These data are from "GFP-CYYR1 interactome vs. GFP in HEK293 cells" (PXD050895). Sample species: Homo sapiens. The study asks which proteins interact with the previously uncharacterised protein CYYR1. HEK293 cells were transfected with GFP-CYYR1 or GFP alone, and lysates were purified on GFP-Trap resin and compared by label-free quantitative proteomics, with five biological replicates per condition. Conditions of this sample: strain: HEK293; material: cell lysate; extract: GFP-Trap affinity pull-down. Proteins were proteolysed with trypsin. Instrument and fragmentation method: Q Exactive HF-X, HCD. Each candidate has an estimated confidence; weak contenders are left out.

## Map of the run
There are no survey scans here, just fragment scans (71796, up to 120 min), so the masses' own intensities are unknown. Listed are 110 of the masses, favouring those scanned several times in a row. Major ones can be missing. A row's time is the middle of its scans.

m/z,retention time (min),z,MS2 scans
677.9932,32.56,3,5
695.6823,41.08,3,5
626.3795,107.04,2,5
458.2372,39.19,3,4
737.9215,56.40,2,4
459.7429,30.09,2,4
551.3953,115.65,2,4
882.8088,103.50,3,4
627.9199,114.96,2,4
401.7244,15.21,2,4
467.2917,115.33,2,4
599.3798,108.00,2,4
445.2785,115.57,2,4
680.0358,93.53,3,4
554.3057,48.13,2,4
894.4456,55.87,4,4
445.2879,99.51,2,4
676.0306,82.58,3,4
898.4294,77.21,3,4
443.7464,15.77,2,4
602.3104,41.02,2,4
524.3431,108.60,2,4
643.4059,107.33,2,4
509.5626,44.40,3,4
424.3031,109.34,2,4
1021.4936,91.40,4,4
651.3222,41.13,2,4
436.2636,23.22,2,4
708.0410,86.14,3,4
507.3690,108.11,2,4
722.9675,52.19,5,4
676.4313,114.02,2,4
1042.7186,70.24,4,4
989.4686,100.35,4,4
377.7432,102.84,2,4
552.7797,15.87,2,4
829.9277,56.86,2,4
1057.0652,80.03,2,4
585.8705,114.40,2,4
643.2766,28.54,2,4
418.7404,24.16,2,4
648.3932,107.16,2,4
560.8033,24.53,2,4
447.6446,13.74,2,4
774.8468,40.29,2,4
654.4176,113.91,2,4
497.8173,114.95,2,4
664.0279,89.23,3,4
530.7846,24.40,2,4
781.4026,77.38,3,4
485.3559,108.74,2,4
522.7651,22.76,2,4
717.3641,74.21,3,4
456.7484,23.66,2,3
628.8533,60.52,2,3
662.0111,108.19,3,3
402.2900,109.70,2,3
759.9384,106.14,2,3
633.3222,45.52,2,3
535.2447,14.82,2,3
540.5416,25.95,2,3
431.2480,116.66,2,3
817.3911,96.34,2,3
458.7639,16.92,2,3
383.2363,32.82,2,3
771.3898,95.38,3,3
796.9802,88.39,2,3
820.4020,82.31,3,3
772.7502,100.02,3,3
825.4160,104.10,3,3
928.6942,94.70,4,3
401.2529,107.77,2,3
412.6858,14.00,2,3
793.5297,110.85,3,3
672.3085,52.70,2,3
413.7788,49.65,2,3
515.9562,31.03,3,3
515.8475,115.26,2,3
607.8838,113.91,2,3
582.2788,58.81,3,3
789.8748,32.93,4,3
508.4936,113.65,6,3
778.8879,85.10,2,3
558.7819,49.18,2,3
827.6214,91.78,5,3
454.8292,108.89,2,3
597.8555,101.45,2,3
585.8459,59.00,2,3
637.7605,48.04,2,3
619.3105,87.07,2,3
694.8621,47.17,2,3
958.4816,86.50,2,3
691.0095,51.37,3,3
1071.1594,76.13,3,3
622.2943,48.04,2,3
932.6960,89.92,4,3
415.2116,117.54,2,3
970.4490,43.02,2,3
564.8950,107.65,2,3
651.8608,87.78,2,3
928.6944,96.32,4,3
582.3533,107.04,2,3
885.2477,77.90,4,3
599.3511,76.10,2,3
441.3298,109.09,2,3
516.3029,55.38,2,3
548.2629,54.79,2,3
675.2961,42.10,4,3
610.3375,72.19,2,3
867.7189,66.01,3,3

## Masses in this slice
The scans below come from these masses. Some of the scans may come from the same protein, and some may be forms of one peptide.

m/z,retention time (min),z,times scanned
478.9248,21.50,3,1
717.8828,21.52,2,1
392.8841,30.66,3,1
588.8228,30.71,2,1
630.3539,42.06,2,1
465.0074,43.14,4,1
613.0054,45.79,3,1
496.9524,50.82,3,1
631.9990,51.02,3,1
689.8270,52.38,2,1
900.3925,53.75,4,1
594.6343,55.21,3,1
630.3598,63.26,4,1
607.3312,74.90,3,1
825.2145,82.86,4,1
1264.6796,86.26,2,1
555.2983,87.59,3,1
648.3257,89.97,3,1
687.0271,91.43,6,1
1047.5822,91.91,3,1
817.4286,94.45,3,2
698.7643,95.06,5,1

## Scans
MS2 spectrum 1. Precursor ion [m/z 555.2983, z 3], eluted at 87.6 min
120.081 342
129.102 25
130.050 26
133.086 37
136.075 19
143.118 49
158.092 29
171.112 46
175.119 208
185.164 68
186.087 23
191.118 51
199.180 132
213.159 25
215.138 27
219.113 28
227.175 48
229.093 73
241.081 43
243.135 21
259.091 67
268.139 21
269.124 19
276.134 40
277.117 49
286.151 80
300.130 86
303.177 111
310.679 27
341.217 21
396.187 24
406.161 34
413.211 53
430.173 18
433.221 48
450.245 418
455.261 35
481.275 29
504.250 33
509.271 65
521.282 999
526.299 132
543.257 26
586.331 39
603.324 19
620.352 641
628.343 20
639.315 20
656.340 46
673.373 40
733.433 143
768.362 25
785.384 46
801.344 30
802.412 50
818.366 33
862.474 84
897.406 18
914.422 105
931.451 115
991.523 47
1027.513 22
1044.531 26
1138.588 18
Putative peptide: LLNNAFEELVAFQR, probability 99%
Peaks accounted for: 120.081: F immonium, 143.118: internal VA-28, 158.092: y1-17, 171.112: internal VA, 175.119: y1, 185.164: internal LV-28, 186.087: internal NA, 191.118: internal AF-28, 199.180: a2, 213.159: internal LV, 215.138: internal EL-28, 219.113: internal AF, 227.175: b2, 229.093: internal NN, 241.081: internal EE-18, 243.135: internal EL, 259.091: internal EE, 276.134: internal FQ, 277.117: internal FE, 286.151: y2-17, 300.130: internal NNA, 303.177: y2, 310.679: y5^2, 341.217: b3, 406.161: internal FEE, 413.211: internal LNNA, 433.221: y3-17, 450.245: y3, 455.261: b4, 504.250: y4-17, 509.271: b5-17, 521.282: y4, 526.299: b5, 603.324: y5-17, 620.352: y5, 656.340: b6-17, 673.373: b6, 733.433: y6, 785.384: b7-17, 802.412: b7, 862.474: y7, 914.422: b8-17, 931.451: b8, 991.523: y8, 1027.513: b9-17, 1044.531: b9, 1138.588: y9

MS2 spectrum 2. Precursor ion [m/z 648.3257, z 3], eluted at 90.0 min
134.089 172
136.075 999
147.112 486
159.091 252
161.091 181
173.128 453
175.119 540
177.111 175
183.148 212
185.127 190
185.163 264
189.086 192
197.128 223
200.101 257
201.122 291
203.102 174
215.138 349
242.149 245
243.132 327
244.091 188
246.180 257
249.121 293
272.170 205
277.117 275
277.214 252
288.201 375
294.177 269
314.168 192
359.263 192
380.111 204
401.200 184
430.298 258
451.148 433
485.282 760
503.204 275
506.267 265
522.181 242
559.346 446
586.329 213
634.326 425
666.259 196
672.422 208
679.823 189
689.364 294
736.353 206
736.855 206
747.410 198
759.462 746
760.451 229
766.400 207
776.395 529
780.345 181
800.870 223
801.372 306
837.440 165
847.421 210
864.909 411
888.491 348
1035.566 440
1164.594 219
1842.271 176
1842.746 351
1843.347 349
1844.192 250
Putative peptide: TSDQAYIEFESIEAIVK, probability 99%
Peaks accounted for: 136.075: Y immonium, 147.112: y1, 161.091: a2, 189.086: b2, 246.180: y2, 314.168: internal IEA, 359.263: y3, 401.200: internal SIEA, 430.298: y4, 503.204: b5, 559.346: y5, 666.259: b6, 672.422: y6, 759.462: y7, 888.491: y8, 1035.566: y9, 1164.594: y10

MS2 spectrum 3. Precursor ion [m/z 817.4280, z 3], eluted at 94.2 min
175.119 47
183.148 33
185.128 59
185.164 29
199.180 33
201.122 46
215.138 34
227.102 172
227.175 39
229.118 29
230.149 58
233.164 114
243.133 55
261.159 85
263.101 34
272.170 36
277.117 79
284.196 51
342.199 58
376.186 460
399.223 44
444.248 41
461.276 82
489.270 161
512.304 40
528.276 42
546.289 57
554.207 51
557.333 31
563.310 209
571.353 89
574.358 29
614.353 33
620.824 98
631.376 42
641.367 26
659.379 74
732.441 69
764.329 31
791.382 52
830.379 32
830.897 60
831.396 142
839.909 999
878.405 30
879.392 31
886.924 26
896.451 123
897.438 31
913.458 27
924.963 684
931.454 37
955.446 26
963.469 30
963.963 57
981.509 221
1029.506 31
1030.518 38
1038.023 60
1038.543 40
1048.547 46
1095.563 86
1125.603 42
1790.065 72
Putative peptide: IFDLIGLPPEDDWPRDVSLPR, probability 99%
Peaks accounted for: 175.119: y1, 199.180: internal LI-28, 201.122: internal SL, 227.102: internal PE, 227.175: internal LI, 229.118: internal DL, 233.164: a2, 261.159: b2, 263.101: internal FD, 272.170: y2, 284.196: internal LIG, 342.199: internal DLI, 376.186: b3, 399.223: internal DLIG, 461.276: a4, 489.270: b4, 554.207: internal PPEDD, 563.310: y9^2, 571.353: y5, 620.824: y10^2, 631.376: a6, 641.367: b6-18, 659.379: b6, 791.382: y13^2, 830.897: y14-18^2, 831.396: y14-17^2, 839.909: y14^2, 896.451: y15^2, 924.963: y16^2, 931.454: b16-18^2, 981.509: y17^2, 1095.563: y19^2, 1125.603: y9

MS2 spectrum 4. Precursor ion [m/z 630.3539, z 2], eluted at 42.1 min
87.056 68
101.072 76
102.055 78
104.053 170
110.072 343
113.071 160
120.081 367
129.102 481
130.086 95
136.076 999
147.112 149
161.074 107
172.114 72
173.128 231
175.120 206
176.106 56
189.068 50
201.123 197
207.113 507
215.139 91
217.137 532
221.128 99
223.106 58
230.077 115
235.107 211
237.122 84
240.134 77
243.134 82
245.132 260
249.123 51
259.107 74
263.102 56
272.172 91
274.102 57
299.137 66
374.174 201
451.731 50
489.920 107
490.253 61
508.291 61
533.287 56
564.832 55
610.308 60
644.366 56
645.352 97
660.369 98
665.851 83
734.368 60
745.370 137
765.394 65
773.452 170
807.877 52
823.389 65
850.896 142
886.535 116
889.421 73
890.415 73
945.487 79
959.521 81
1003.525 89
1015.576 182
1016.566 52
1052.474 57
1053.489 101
Putative peptide: MLEILEQQKK, probability 99%
Peaks accounted for: 101.072: Q immonium, 102.055: E immonium, 104.053: M immonium, 129.102: y1-18, 130.086: y1-17, 147.112: y1, 217.137: a2, 245.132: b2, 374.174: b3, 508.291: y8^2, 564.832: y9^2, 660.369: y5, 773.452: y6, 886.535: y7, 1015.576: y8

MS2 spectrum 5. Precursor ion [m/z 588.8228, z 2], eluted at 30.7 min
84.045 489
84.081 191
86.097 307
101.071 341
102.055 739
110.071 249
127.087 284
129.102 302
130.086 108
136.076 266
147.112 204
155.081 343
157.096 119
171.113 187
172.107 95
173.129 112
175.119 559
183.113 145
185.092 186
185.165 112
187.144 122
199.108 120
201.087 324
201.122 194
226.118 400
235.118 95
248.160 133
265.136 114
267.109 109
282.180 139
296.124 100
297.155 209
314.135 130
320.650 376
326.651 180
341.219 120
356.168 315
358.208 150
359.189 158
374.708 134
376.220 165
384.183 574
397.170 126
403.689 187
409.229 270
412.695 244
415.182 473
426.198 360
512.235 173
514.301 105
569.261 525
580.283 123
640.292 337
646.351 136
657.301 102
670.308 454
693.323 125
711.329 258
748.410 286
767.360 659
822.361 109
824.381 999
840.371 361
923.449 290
Putative peptide: VTVEPHPELR, probability 90%
Peaks accounted for: 84.045: E-18 immonium, 86.097: L/I immonium, 102.055: E immonium, 110.071: H immonium, 173.129: a2, 175.119: y1, 183.113: b2-18, 201.122: b2, 282.180: b3-18, 374.708: y6^2, 514.301: y4, 748.410: y6
Apparently also in the isolation window: PSETPQAEVGPTGCPHR, 3+, precursor 588.28. Ions: 185.092: b2, 314.135: b3, 409.229: y3, 415.182: b4, 512.235: b5, 569.261: y5, 640.292: b6, 670.308: y6, 711.329: b7, 767.360: y7, 824.381: y8, 840.371: b8, 923.449: y9

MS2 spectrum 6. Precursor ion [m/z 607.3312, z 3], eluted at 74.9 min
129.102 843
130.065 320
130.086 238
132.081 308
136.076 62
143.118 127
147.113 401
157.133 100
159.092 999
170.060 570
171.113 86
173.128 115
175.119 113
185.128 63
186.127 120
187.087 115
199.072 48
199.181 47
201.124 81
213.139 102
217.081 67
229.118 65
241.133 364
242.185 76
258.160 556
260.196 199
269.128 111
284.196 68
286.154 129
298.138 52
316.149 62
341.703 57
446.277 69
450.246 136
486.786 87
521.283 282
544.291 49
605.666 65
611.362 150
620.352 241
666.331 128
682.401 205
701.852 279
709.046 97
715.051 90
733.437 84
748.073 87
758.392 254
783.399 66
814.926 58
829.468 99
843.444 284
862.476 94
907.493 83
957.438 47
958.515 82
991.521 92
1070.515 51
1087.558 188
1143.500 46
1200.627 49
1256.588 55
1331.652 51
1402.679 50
Compared with scan 1, this peptide measures about 156.10 Da heavier. The peaks in common include that scan's y1, y3, y4, y5, y6, y7 and y8. Moved by the same mass: that scan's b4 to 611.362 (b5 here), b5 to 682.401 (b6 here), b6 to 829.468 (b7 here), b7 to 958.515 (b8 here), b8 to 1087.558 (b9 here).
Putative peptide: RLLNNAFEELVAFQR, probability 99%
Peaks accounted for: 175.119: y1, 284.196: internal LVA, 286.154: y2-17, 341.703: b6^2, 450.246: y3, 521.283: y4, 611.362: b5, 620.352: y5, 682.401: b6, 733.437: y6, 814.926: b14-17^2, 829.468: b7, 862.476: y7, 958.515: b8, 991.521: y8, 1070.515: b9-17, 1087.558: b9, 1200.627: b10

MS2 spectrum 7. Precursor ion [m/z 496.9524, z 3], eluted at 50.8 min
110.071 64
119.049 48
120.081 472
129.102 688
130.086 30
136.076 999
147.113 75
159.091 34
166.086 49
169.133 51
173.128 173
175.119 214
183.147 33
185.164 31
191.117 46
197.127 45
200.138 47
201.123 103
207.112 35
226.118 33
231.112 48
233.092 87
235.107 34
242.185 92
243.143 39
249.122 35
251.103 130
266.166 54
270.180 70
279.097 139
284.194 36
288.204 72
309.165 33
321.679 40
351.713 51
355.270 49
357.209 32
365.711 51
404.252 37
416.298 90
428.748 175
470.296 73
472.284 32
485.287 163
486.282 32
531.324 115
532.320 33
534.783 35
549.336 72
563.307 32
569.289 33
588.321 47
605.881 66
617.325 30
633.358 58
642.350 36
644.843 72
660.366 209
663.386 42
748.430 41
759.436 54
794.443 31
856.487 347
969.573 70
Putative peptide: DLSRAVTILEMIK, probability 90%
Peaks accounted for: 129.102: y1-18, 130.086: y1-17, 147.113: y1, 201.123: a2, 242.185: y2-18, 321.679: b6^2, 428.748: b8^2, 485.287: b9^2, 633.358: y5, 642.350: b6, 856.487: b8, 969.573: b9

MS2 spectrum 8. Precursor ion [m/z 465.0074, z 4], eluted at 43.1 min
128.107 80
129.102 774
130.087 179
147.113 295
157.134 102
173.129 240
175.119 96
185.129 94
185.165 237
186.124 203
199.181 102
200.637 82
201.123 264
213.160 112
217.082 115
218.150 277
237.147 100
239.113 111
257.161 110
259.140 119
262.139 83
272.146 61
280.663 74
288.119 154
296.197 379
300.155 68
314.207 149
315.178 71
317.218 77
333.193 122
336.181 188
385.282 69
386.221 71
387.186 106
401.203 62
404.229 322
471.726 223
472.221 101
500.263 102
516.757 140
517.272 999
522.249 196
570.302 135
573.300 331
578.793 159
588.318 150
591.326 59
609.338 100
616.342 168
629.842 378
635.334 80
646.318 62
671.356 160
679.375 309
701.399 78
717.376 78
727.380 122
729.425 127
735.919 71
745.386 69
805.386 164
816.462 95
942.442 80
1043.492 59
Putative peptide: VTDAIVLLDREQGGKDK, probability 99%
Peaks accounted for: 129.102: y1-18, 130.087: y1-17, 147.113: y1, 173.129: a2, 201.123: b2, 262.139: y2, 288.119: internal TDA, 300.155: internal DAI, 386.221: y14^4, 387.186: b4, 401.203: internal TDAI, 516.757: y9^2, 573.300: y10^2, 629.842: y11^2, 679.375: y12^2, 735.919: y13^2
Apparently also in the isolation window: LSLVPSSAR, 2+, precursor 465.27. Ions: 175.119: y1, 314.207: b3, 517.272: y5, 616.342: y6, 729.425: y7, 816.462: y8

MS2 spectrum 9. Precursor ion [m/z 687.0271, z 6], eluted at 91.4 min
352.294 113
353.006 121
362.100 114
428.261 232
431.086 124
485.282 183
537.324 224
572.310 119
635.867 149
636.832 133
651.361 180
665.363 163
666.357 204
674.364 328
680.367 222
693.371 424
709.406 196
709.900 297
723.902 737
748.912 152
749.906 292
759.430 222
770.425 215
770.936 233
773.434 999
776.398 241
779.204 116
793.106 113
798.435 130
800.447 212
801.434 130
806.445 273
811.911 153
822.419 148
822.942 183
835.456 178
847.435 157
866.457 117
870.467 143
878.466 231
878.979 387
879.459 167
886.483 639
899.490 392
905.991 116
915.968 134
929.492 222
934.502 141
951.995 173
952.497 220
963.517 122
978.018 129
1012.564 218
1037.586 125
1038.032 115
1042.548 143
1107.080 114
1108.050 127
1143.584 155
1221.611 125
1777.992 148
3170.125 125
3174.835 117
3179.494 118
Putative peptide: GAFPPRGPRPVQSVVPEMEESGAQLLLEMLTFNPHKR picked at isotope +2, probability 99%
Peaks accounted for: 537.324: y4, 572.310: y9^2, 636.832: y10^2, 651.361: y5, 665.363: b7-18, 674.364: b13^2, 693.371: y11^2, 723.902: b14^2, 749.906: y12^2, 773.434: b15^2, 798.435: y6, 806.445: y13^2, 886.483: b17^2, 899.490: y7, 905.991: y15^2, 934.502: y16^2, 951.995: b18^2, 952.497: y25^3, 978.018: y17^2, 1012.564: y8, 1042.548: y18^2, 1107.080: y19^2

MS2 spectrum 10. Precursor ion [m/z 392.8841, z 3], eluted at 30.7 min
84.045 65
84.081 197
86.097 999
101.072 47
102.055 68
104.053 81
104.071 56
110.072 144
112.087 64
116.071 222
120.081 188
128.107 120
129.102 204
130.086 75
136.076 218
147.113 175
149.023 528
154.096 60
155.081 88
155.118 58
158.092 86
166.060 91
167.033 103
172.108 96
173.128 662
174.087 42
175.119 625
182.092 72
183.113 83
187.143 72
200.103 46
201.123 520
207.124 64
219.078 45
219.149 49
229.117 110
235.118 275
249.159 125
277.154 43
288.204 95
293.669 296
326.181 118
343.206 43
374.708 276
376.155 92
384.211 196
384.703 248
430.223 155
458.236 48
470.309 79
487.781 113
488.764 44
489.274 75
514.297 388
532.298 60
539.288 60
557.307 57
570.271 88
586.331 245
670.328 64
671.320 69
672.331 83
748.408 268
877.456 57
Same neutral mass as scan 5, in a different charge state and at about the same time. Shared peaks include that scan's b2, y1, y4, y6 and y6^2.
Putative peptide: VTVEPHPELR, probability 99%
Peaks accounted for: 84.045: E-18 immonium, 86.097: L/I immonium, 102.055: E immonium, 110.072: H immonium, 112.087: R-17 immonium, 158.092: y1-17, 173.128: a2, 175.119: y1, 183.113: b2-18, 201.123: b2, 207.124: internal PH-28, 229.117: internal VE, 235.118: internal PH, 288.204: y2, 326.181: y5^2, 374.708: y6^2, 430.223: y7-18^2, 488.764: y8^2, 514.297: y4, 539.288: y9^2, 748.408: y6, 877.456: y7

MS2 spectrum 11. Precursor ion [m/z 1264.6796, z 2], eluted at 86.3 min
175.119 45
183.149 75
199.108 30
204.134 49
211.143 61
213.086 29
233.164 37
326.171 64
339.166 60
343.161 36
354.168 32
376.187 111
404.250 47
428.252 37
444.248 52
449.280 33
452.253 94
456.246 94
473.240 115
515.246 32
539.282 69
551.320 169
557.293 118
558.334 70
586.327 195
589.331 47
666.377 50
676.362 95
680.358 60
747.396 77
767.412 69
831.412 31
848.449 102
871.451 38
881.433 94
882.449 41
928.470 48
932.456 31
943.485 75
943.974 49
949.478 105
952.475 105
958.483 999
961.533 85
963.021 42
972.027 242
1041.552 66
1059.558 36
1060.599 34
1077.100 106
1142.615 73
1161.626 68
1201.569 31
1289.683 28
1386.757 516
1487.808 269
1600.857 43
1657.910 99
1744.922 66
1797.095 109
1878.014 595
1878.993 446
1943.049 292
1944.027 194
Putative peptide: FLDPLPTSGITPGATVLTASGQTVGK, probability 99%
Peaks accounted for: 183.149: internal PL-28, 199.108: internal PT, 204.134: y2, 211.143: internal PL, 213.086: internal DP, 233.164: a2, 326.171: internal LDP, 343.161: internal PTSG, 376.187: b3, 404.250: y4, 456.246: internal PTSGI, 473.240: b4, 557.293: internal PTSGIT, 586.327: b5, 589.331: y6, 676.362: y7, 747.396: y8, 831.412: y9-17, 848.449: y9, 871.451: b8, 928.470: b9, 961.533: y10, 963.021: y21-18^2, 972.027: y21^2, 1041.552: b10, 1060.599: y11, 1077.100: y23^2, 1142.615: b11, 1289.683: y14, 1386.757: y15, 1487.808: y16, 1657.910: y18, 1744.922: y19, 1943.049: y21

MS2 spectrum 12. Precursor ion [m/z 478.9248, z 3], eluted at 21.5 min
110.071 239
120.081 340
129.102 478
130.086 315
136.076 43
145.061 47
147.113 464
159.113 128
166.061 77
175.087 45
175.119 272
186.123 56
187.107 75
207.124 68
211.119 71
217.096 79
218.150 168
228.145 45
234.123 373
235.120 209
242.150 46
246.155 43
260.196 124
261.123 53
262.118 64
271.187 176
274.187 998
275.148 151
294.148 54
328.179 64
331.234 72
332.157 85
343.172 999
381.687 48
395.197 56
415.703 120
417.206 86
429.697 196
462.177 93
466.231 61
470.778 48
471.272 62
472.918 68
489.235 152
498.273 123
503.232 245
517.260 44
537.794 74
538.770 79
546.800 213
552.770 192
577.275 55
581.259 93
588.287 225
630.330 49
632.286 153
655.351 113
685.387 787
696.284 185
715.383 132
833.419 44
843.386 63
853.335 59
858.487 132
Putative peptide: ARDPHSGHFVALK, probability 99%
Peaks accounted for: 110.071: H immonium, 120.081: F immonium, 129.102: y1-18, 130.086: y1-17, 147.113: y1, 211.119: b2-17, 228.145: b2, 260.196: y2, 331.234: y3, 343.172: b3, 429.697: b8^2, 472.918: precursor-18^3, 498.273: y9^2, 503.232: b9^2, 537.794: y10-18^2, 546.800: y10^2, 552.770: b10^2, 577.275: b5, 588.287: b11^2, 858.487: y8
Apparently also in the isolation window: NFDDATM[Oxidation]K, 2+, precursor 479.20. Ions: 262.118: b2, 294.148: y2, 395.197: y3, 466.231: y4, 581.259: y5, 696.284: y6

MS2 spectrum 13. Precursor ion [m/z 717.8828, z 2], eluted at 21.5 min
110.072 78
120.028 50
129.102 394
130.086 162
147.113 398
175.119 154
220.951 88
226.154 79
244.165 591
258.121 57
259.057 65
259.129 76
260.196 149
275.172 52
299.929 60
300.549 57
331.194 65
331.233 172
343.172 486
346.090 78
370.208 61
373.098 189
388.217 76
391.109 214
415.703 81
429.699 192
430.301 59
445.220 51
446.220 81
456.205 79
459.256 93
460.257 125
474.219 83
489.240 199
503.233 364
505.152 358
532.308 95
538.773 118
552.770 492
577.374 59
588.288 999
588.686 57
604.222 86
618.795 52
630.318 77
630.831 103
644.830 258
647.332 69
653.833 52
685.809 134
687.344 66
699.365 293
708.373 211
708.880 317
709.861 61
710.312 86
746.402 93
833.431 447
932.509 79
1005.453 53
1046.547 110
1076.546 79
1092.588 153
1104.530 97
The same neutral mass as scan 12, at another charge and at about the same time. Shared peaks include scan 12's b3, b8^2, b9^2, b10^2, b11^2, y1, y2 and y3.
Putative peptide: ARDPHSGHFVALK, probability 99%
Peaks accounted for: 110.072: H immonium, 129.102: y1-18, 130.086: y1-17, 147.113: y1, 260.196: y2, 331.233: y3, 343.172: b3, 429.699: b8^2, 430.301: y4, 503.233: b9^2, 552.770: b10^2, 577.374: y5, 588.288: b11^2, 644.830: b12^2, 708.880: precursor-18^2, 1005.453: b9, 1092.588: y10, 1104.530: b10

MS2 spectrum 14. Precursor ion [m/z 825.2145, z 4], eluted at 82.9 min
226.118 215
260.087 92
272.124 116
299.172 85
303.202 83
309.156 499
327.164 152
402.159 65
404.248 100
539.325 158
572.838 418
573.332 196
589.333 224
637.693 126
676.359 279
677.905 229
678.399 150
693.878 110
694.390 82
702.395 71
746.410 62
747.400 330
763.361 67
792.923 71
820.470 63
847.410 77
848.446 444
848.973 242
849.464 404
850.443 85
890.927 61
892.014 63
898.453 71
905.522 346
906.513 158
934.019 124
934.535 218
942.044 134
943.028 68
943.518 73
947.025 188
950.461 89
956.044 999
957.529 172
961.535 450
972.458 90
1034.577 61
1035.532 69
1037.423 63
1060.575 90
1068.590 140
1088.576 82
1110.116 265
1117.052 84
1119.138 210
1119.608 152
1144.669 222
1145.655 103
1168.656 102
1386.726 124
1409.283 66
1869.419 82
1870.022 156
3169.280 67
Putative peptide: RLFPVRFLDPLPTSGITPGATVLTASGQTVGK picked at isotope +1, probability 90%
Peaks accounted for: 226.118: internal PGA, 303.202: y3, 327.164: internal TPGA, 404.248: y4, 572.838: b9^2, 589.333: y6, 637.693: b17^3, 676.359: y7, 677.905: b11^2, 693.878: y15^2, 746.410: b21^3, 747.400: y8, 820.470: b14^2, 848.446: y9, 848.973: b15^2, 905.522: b16^2, 943.518: y10-18, 947.025: b17-18^2, 956.044: b17^2, 961.535: y10, 1068.590: b20^2, 1110.116: b21-18^2, 1119.138: b21^2, 1144.669: b9, 1168.656: b22^2

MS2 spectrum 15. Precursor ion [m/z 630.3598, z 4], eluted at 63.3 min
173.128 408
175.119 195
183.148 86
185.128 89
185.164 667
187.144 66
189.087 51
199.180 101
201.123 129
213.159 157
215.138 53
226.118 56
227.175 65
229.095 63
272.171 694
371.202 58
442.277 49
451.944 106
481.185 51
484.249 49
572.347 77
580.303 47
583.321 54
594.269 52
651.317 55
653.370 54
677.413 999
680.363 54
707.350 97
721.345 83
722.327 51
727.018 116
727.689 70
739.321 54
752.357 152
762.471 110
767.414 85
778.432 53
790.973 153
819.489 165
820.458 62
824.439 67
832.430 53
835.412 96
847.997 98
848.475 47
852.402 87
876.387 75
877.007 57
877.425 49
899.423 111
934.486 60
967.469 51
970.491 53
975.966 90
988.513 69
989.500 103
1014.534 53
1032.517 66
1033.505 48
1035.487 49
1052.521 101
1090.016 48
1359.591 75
Putative peptide: SVRVPNGGGGGGGLPISTVREVALLR, probability 90%
Peaks accounted for: 175.119: y1, 229.095: internal NGG, 442.277: b4, 451.944: y12^3, 572.347: y10^2, 653.370: b6, 677.413: y12^2, 762.471: y14^2, 767.414: b8, 790.973: y15^2, 819.489: y16^2, 824.439: b9, 847.997: y17^2, 1035.487: b13-17, 1052.521: b13

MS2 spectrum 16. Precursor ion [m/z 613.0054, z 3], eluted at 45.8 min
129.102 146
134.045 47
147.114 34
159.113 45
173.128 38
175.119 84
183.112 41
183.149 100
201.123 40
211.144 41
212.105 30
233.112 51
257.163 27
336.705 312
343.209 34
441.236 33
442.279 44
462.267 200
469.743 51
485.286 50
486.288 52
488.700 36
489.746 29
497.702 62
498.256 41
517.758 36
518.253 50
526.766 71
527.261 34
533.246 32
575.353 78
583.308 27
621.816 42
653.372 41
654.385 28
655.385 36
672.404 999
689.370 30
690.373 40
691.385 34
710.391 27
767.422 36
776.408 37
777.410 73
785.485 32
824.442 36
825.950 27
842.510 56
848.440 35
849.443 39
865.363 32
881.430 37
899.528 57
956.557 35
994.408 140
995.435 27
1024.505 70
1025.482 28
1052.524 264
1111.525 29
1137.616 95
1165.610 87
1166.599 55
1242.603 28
Compared with scan 15, the neutral mass is about 681.42 Da lighter. Shared peaks include that scan's b4, b6, b8, b9, b13 and y1. Moved by the same mass, divided by the ion's charge: scan 15's y12^2 to 336.705 (y6^2 here).
Putative peptide: SVRVPNGGGGGGGLPISTVR, probability 99%
Peaks accounted for: 159.113: a2, 173.128: internal IS-28, 175.119: y1, 183.112: internal IS-18, 183.149: internal LP-28, 201.123: internal IS, 211.144: internal LP, 212.105: internal PN, 257.163: y2-17, 336.705: y6^2, 343.209: b3, 441.236: b10^2, 442.279: b4, 462.267: y4, 469.743: b11^2, 489.746: b12-17^2, 498.256: b12^2, 517.758: b13-18^2, 518.253: b13-17^2, 526.766: b13^2, 575.353: y5, 583.308: b14^2, 653.372: b6, 654.385: y6-18, 655.385: y6-17, 672.404: y6, 689.370: y16-18^2, 710.391: b7, 767.422: b8, 785.485: y7, 824.442: b9, 825.950: y18^2, 842.510: y8, 899.528: y9, 956.557: y10, 1052.524: b13, 1137.616: a14, 1165.610: b14

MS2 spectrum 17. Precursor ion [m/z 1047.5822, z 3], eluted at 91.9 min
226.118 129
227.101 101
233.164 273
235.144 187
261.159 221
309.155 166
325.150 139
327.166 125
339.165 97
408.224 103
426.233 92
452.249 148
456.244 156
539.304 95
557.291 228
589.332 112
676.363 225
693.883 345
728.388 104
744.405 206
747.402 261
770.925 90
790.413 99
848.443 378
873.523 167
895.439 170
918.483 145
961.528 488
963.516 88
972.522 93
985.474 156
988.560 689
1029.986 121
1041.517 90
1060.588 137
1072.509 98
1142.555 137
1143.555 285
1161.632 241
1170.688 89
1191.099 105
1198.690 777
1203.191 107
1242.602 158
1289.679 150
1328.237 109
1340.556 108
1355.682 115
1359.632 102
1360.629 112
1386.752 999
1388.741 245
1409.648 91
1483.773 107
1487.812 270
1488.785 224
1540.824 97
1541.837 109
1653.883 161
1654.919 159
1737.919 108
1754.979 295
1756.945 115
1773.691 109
Compared with scan 11, this peptide measures about 612.38 Da heavier. Recurring here: scan 11's y6, y7, y8, y9, y10, y11, y15 and y16. Shifted by that mass: scan 11's b3 to 988.560 (b8 here), b5 to 1198.690 (b10 here), b9 to 1540.824 (b14 here), b11 to 1754.979 (b16 here).
Putative peptide: LFPVRFLDPLPTSGITPGATVLTASGQTVGK, probability 90%
Peaks accounted for: 226.118: internal PGA, 233.164: a2, 261.159: b2, 327.166: internal TPGA, 426.233: internal PGATV, 456.244: internal PTSGI, 557.291: internal PTSGIT, 589.332: y6, 676.363: y7, 693.883: y15^2, 744.405: y16^2, 747.402: y8, 770.925: b14^2, 848.443: y9, 873.523: b7, 961.528: y10, 963.516: y21-17^2, 988.560: b8, 1060.588: y11, 1161.632: y12, 1198.690: b10, 1386.752: y15, 1487.812: y16, 1488.785: b30-18^2, 1540.824: b14, 1541.837: b14+i, 1754.979: b16

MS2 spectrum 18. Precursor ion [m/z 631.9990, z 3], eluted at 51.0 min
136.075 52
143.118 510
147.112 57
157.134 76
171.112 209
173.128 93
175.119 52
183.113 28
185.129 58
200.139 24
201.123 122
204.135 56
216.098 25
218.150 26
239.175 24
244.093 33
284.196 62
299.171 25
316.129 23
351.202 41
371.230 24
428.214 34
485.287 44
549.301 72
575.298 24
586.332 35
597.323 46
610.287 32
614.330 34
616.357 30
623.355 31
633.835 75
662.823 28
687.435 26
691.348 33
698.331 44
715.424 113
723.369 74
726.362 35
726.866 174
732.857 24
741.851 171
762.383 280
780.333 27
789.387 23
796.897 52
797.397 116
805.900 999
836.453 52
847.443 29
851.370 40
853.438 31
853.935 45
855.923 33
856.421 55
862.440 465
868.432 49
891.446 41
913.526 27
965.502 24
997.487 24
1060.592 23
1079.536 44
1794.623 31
Putative peptide: GIISAADRLEAAEMYRK, probability 99%
Peaks accounted for: 136.075: Y immonium, 143.118: a2, 147.112: y1, 171.112: b2, 173.128: internal IS-28, 183.113: internal IS-18, 201.123: internal IS, 284.196: b3, 371.230: b4, 549.301: b11^2, 575.298: y15^3, 597.323: y4, 633.835: y10^2, 691.348: y11^2, 726.362: y5, 726.866: y12^2, 762.383: y13^2, 796.897: y14-18^2, 797.397: y6, 805.900: y14^2, 853.438: y15-18^2, 853.935: y15-17^2, 862.440: y15^2, 868.432: y7, 997.487: y8
Apparently also in the isolation window: RFVNVVPTFGK, 2+, precursor 632.36. Ions: 204.135: y2, 351.202: y3, 616.357: b5, 715.424: b6, 913.526: b8, 1060.592: b9

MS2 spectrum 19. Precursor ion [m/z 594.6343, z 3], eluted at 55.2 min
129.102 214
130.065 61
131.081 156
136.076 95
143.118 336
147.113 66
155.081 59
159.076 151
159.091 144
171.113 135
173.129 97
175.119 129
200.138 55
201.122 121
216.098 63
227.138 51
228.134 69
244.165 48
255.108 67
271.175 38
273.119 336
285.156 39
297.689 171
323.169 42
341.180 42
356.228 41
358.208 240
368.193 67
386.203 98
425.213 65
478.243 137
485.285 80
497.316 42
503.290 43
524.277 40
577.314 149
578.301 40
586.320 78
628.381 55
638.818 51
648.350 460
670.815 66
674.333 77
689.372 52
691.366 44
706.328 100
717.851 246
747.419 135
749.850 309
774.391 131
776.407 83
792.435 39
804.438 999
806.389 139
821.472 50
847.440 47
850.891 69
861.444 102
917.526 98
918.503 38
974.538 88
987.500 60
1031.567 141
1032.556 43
Against scan 18, this peptide measures about 112.09 Da lighter. Shared peaks include that scan's b2. Shifted by that mass, divided by the ion's charge: that scan's y12^2 to 670.815 (y11^2 here), y13^2 to 706.328 (y12^2 here), y14^2 to 749.850 (y13^2 here), y15^2 to 806.389 (y14^2 here).
Putative peptide: GIISAADRLEAAEM[Oxidation]YR, probability 90%
Peaks accounted for: 136.076: Y immonium, 143.118: a2, 171.113: b2, 175.119: y1, 638.818: y11-64^2, 670.815: y11^2, 674.333: y12-64^2, 706.328: y12^2, 717.851: y13-64^2, 749.850: y13^2, 774.391: y14-64^2, 806.389: y14^2
Apparently also in the isolation window: SAGGIGVAVSCIR, 2+, precursor 595.32. Ions: 159.076: b2, 216.098: b3, 273.119: b4, 386.203: b5, 478.243: y4, 577.314: y5, 648.350: y6, 747.419: y7, 804.438: y8, 917.526: y9, 974.538: y10, 1031.567: y11

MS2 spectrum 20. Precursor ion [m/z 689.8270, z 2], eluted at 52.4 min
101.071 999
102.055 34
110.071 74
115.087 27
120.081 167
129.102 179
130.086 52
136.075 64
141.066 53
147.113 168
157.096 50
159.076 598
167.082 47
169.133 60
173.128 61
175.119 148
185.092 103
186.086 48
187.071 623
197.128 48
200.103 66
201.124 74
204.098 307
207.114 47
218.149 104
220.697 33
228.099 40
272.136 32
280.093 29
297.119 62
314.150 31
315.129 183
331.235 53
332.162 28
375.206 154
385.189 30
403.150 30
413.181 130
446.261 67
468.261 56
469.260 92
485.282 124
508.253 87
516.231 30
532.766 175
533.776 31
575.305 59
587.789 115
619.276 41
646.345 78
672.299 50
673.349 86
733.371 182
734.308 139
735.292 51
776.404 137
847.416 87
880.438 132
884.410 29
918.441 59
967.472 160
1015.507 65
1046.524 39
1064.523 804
Putative peptide: DAQPSFSAEDIAK, probability 99%
Peaks accounted for: 101.071: Q immonium, 102.055: E immonium, 120.081: F immonium, 129.102: y1-18, 130.086: y1-17, 147.113: y1, 157.096: internal PS-28, 159.076: a2, 167.082: internal PS-18, 185.092: internal PS, 187.071: b2, 200.103: internal AQ, 201.124: y2-17, 218.149: y2, 297.119: b3-18, 314.150: internal PSF-18, 315.129: b3, 331.235: y3, 332.162: internal PSF, 446.261: y4, 532.766: y10^2, 575.305: y5, 587.789: y11-18^2, 646.345: y6, 733.371: y7, 880.438: y8, 967.472: y9, 1064.523: y10

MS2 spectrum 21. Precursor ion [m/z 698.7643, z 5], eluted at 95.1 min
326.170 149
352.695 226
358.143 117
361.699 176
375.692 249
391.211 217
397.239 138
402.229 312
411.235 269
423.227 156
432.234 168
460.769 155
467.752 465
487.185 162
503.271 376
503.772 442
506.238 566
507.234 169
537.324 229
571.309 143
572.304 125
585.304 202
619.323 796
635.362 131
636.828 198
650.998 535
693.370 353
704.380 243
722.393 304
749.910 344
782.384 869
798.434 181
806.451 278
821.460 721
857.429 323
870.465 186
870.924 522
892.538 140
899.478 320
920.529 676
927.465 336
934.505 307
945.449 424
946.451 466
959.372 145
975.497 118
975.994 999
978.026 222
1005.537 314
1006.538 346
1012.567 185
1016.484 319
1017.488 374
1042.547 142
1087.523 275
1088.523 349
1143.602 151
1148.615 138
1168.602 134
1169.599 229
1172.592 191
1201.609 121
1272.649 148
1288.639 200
Putative peptide: GPRPVQSVVPEMEESGAQLLLEMLTFNPHKR, probability 99%
Peaks accounted for: 326.170: internal VPE, 352.695: b7-18^2, 358.143: internal PEM, 361.699: b7^2, 391.211: b4-17, 402.229: b8-18^2, 411.235: b8^2, 460.769: b9^2, 487.185: internal PEME, 537.324: y4, 572.304: y9^2, 635.362: b6, 636.828: y10^2, 693.370: y11^2, 704.380: b7-18, 722.393: b7, 749.910: y12^2, 798.434: y6, 806.451: y13^2, 821.460: b8, 857.429: y22^3, 892.538: a9, 899.478: y7, 920.529: b9, 934.505: y16^2, 978.026: y17^2, 1012.567: y8, 1042.547: y18^2, 1143.602: y9, 1172.592: y20^2, 1272.649: y10
Apparently also in the isolation window: AAPLDSIHSLAAYYIDCIR, 3+, precursor 698.02. Ions: 506.238: y4, 619.323: y5, 782.384: y6, 945.449: y7, 1005.537: b10, 1016.484: y8, 1087.523: y9

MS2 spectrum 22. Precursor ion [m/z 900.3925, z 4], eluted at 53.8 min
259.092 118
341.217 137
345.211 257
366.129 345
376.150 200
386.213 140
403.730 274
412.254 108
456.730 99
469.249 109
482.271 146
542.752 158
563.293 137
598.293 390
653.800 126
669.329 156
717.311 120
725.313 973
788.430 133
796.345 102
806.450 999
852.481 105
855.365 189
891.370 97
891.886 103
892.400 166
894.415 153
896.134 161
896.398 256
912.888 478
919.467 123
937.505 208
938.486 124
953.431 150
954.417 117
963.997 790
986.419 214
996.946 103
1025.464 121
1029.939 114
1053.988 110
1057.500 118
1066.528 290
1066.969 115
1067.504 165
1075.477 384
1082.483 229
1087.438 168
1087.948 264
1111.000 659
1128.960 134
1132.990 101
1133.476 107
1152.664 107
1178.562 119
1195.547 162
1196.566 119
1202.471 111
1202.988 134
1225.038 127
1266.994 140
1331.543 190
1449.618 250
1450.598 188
Putative peptide: TRQPDAKDGDSYDPYDFSDTEEEMPQVHTPK, probability 99%
Peaks accounted for: 259.092: internal EE, 345.211: y3, 366.129: internal DSY, 376.150: internal YDP, 386.213: b3, 403.730: y7^2, 456.730: b8^2, 469.249: y8^2, 482.271: y4, 542.752: b10^2, 563.293: internal PQVHT, 598.293: b5, 653.800: y11-18^2, 669.329: b6, 717.311: y18^3, 725.313: b13^2, 788.430: y7-18, 806.450: y7, 855.365: b15^2, 896.134: precursor-17^4, 912.888: b16^2, 919.467: y8-18, 937.505: y8, 986.419: b17^2, 1029.939: b18^2, 1066.528: y9, 1066.969: y18-17^2, 1075.477: y18^2, 1087.438: b19^2, 1087.948: b19^2+i, 1128.960: b20-18^2, 1132.990: y19^2, 1178.562: y10-17, 1266.994: b22^2, 1331.543: b23^2, 1449.618: b13

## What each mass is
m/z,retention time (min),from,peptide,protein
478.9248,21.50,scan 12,ARDPHSGHFVALK,CDK4
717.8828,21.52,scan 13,ARDPHSGHFVALK,CDK4
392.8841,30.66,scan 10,VTVEPHPELR,IBA57
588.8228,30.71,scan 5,VTVEPHPELR,IBA57
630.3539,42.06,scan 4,MLEILEQQKK,UMPS
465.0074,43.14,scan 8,VTDAIVLLDREQGGKDK,UMPS
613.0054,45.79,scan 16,SVRVPNGGGGGGGLPISTVR,CDK4
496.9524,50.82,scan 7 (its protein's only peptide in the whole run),DLSRAVTILEMIK,EPC1 (rests on one peptide)
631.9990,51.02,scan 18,GIISAADRLEAAEMYRK,UMPS
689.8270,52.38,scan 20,DAQPSFSAEDIAK,MCM3
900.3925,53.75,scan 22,TRQPDAKDGDSYDPYDFSDTEEEMPQVHTPK,MCM3
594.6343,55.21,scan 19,GIISAADRLEAAEM[Oxidation]YR,UMPS
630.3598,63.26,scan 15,SVRVPNGGGGGGGLPISTVREVALLR,CDK4
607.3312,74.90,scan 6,RLLNNAFEELVAFQR,MCM3
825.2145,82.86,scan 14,RLFPVRFLDPLPTSGITPGATVLTASGQTVGK picked at isotope +1,IBA57
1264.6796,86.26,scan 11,FLDPLPTSGITPGATVLTASGQTVGK,IBA57
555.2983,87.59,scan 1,LLNNAFEELVAFQR,MCM3
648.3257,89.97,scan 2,TSDQAYIEFESIEAIVK,INPPL1
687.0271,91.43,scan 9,GAFPPRGPRPVQSVVPEMEESGAQLLLEMLTFNPHKR picked at isotope +2,CDK4
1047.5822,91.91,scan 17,LFPVRFLDPLPTSGITPGATVLTASGQTVGK,IBA57
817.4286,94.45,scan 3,IFDLIGLPPEDDWPRDVSLPR,CDK4
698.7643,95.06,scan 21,GPRPVQSVVPEMEESGAQLLLEMLTFNPHKR,CDK4

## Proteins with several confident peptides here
- Scans 1, 6, 20 and 22: 4 peptides of DNA replication licensing factor MCM3 (MCM3, P25205). These scans cover residues 64-78, 271-283 and 694-724 of its 808 residues.
- Scans 3, 9, 12, 13, 15, 16 and 21: 6 peptides of Cyclin-dependent kinase 4 (CDK4, P11802). These scans cover residues 23-61 and 226-283 of its 303 residues.
- Scans 4, 8, 18 and 19: 4 peptides of Uridine 5'-monophosphate synthase (UMPS, P11172). These scans cover residues 146-162, 179-188 and 452-468 of its 480 residues.
- Scans 5, 10, 11, 14 and 17: 4 peptides of Iron-sulfur cluster assembly factor IBA57, mitochondrial (IBA57, Q5T440). These scans cover residues 149-158 and 278-309 of its 356 residues.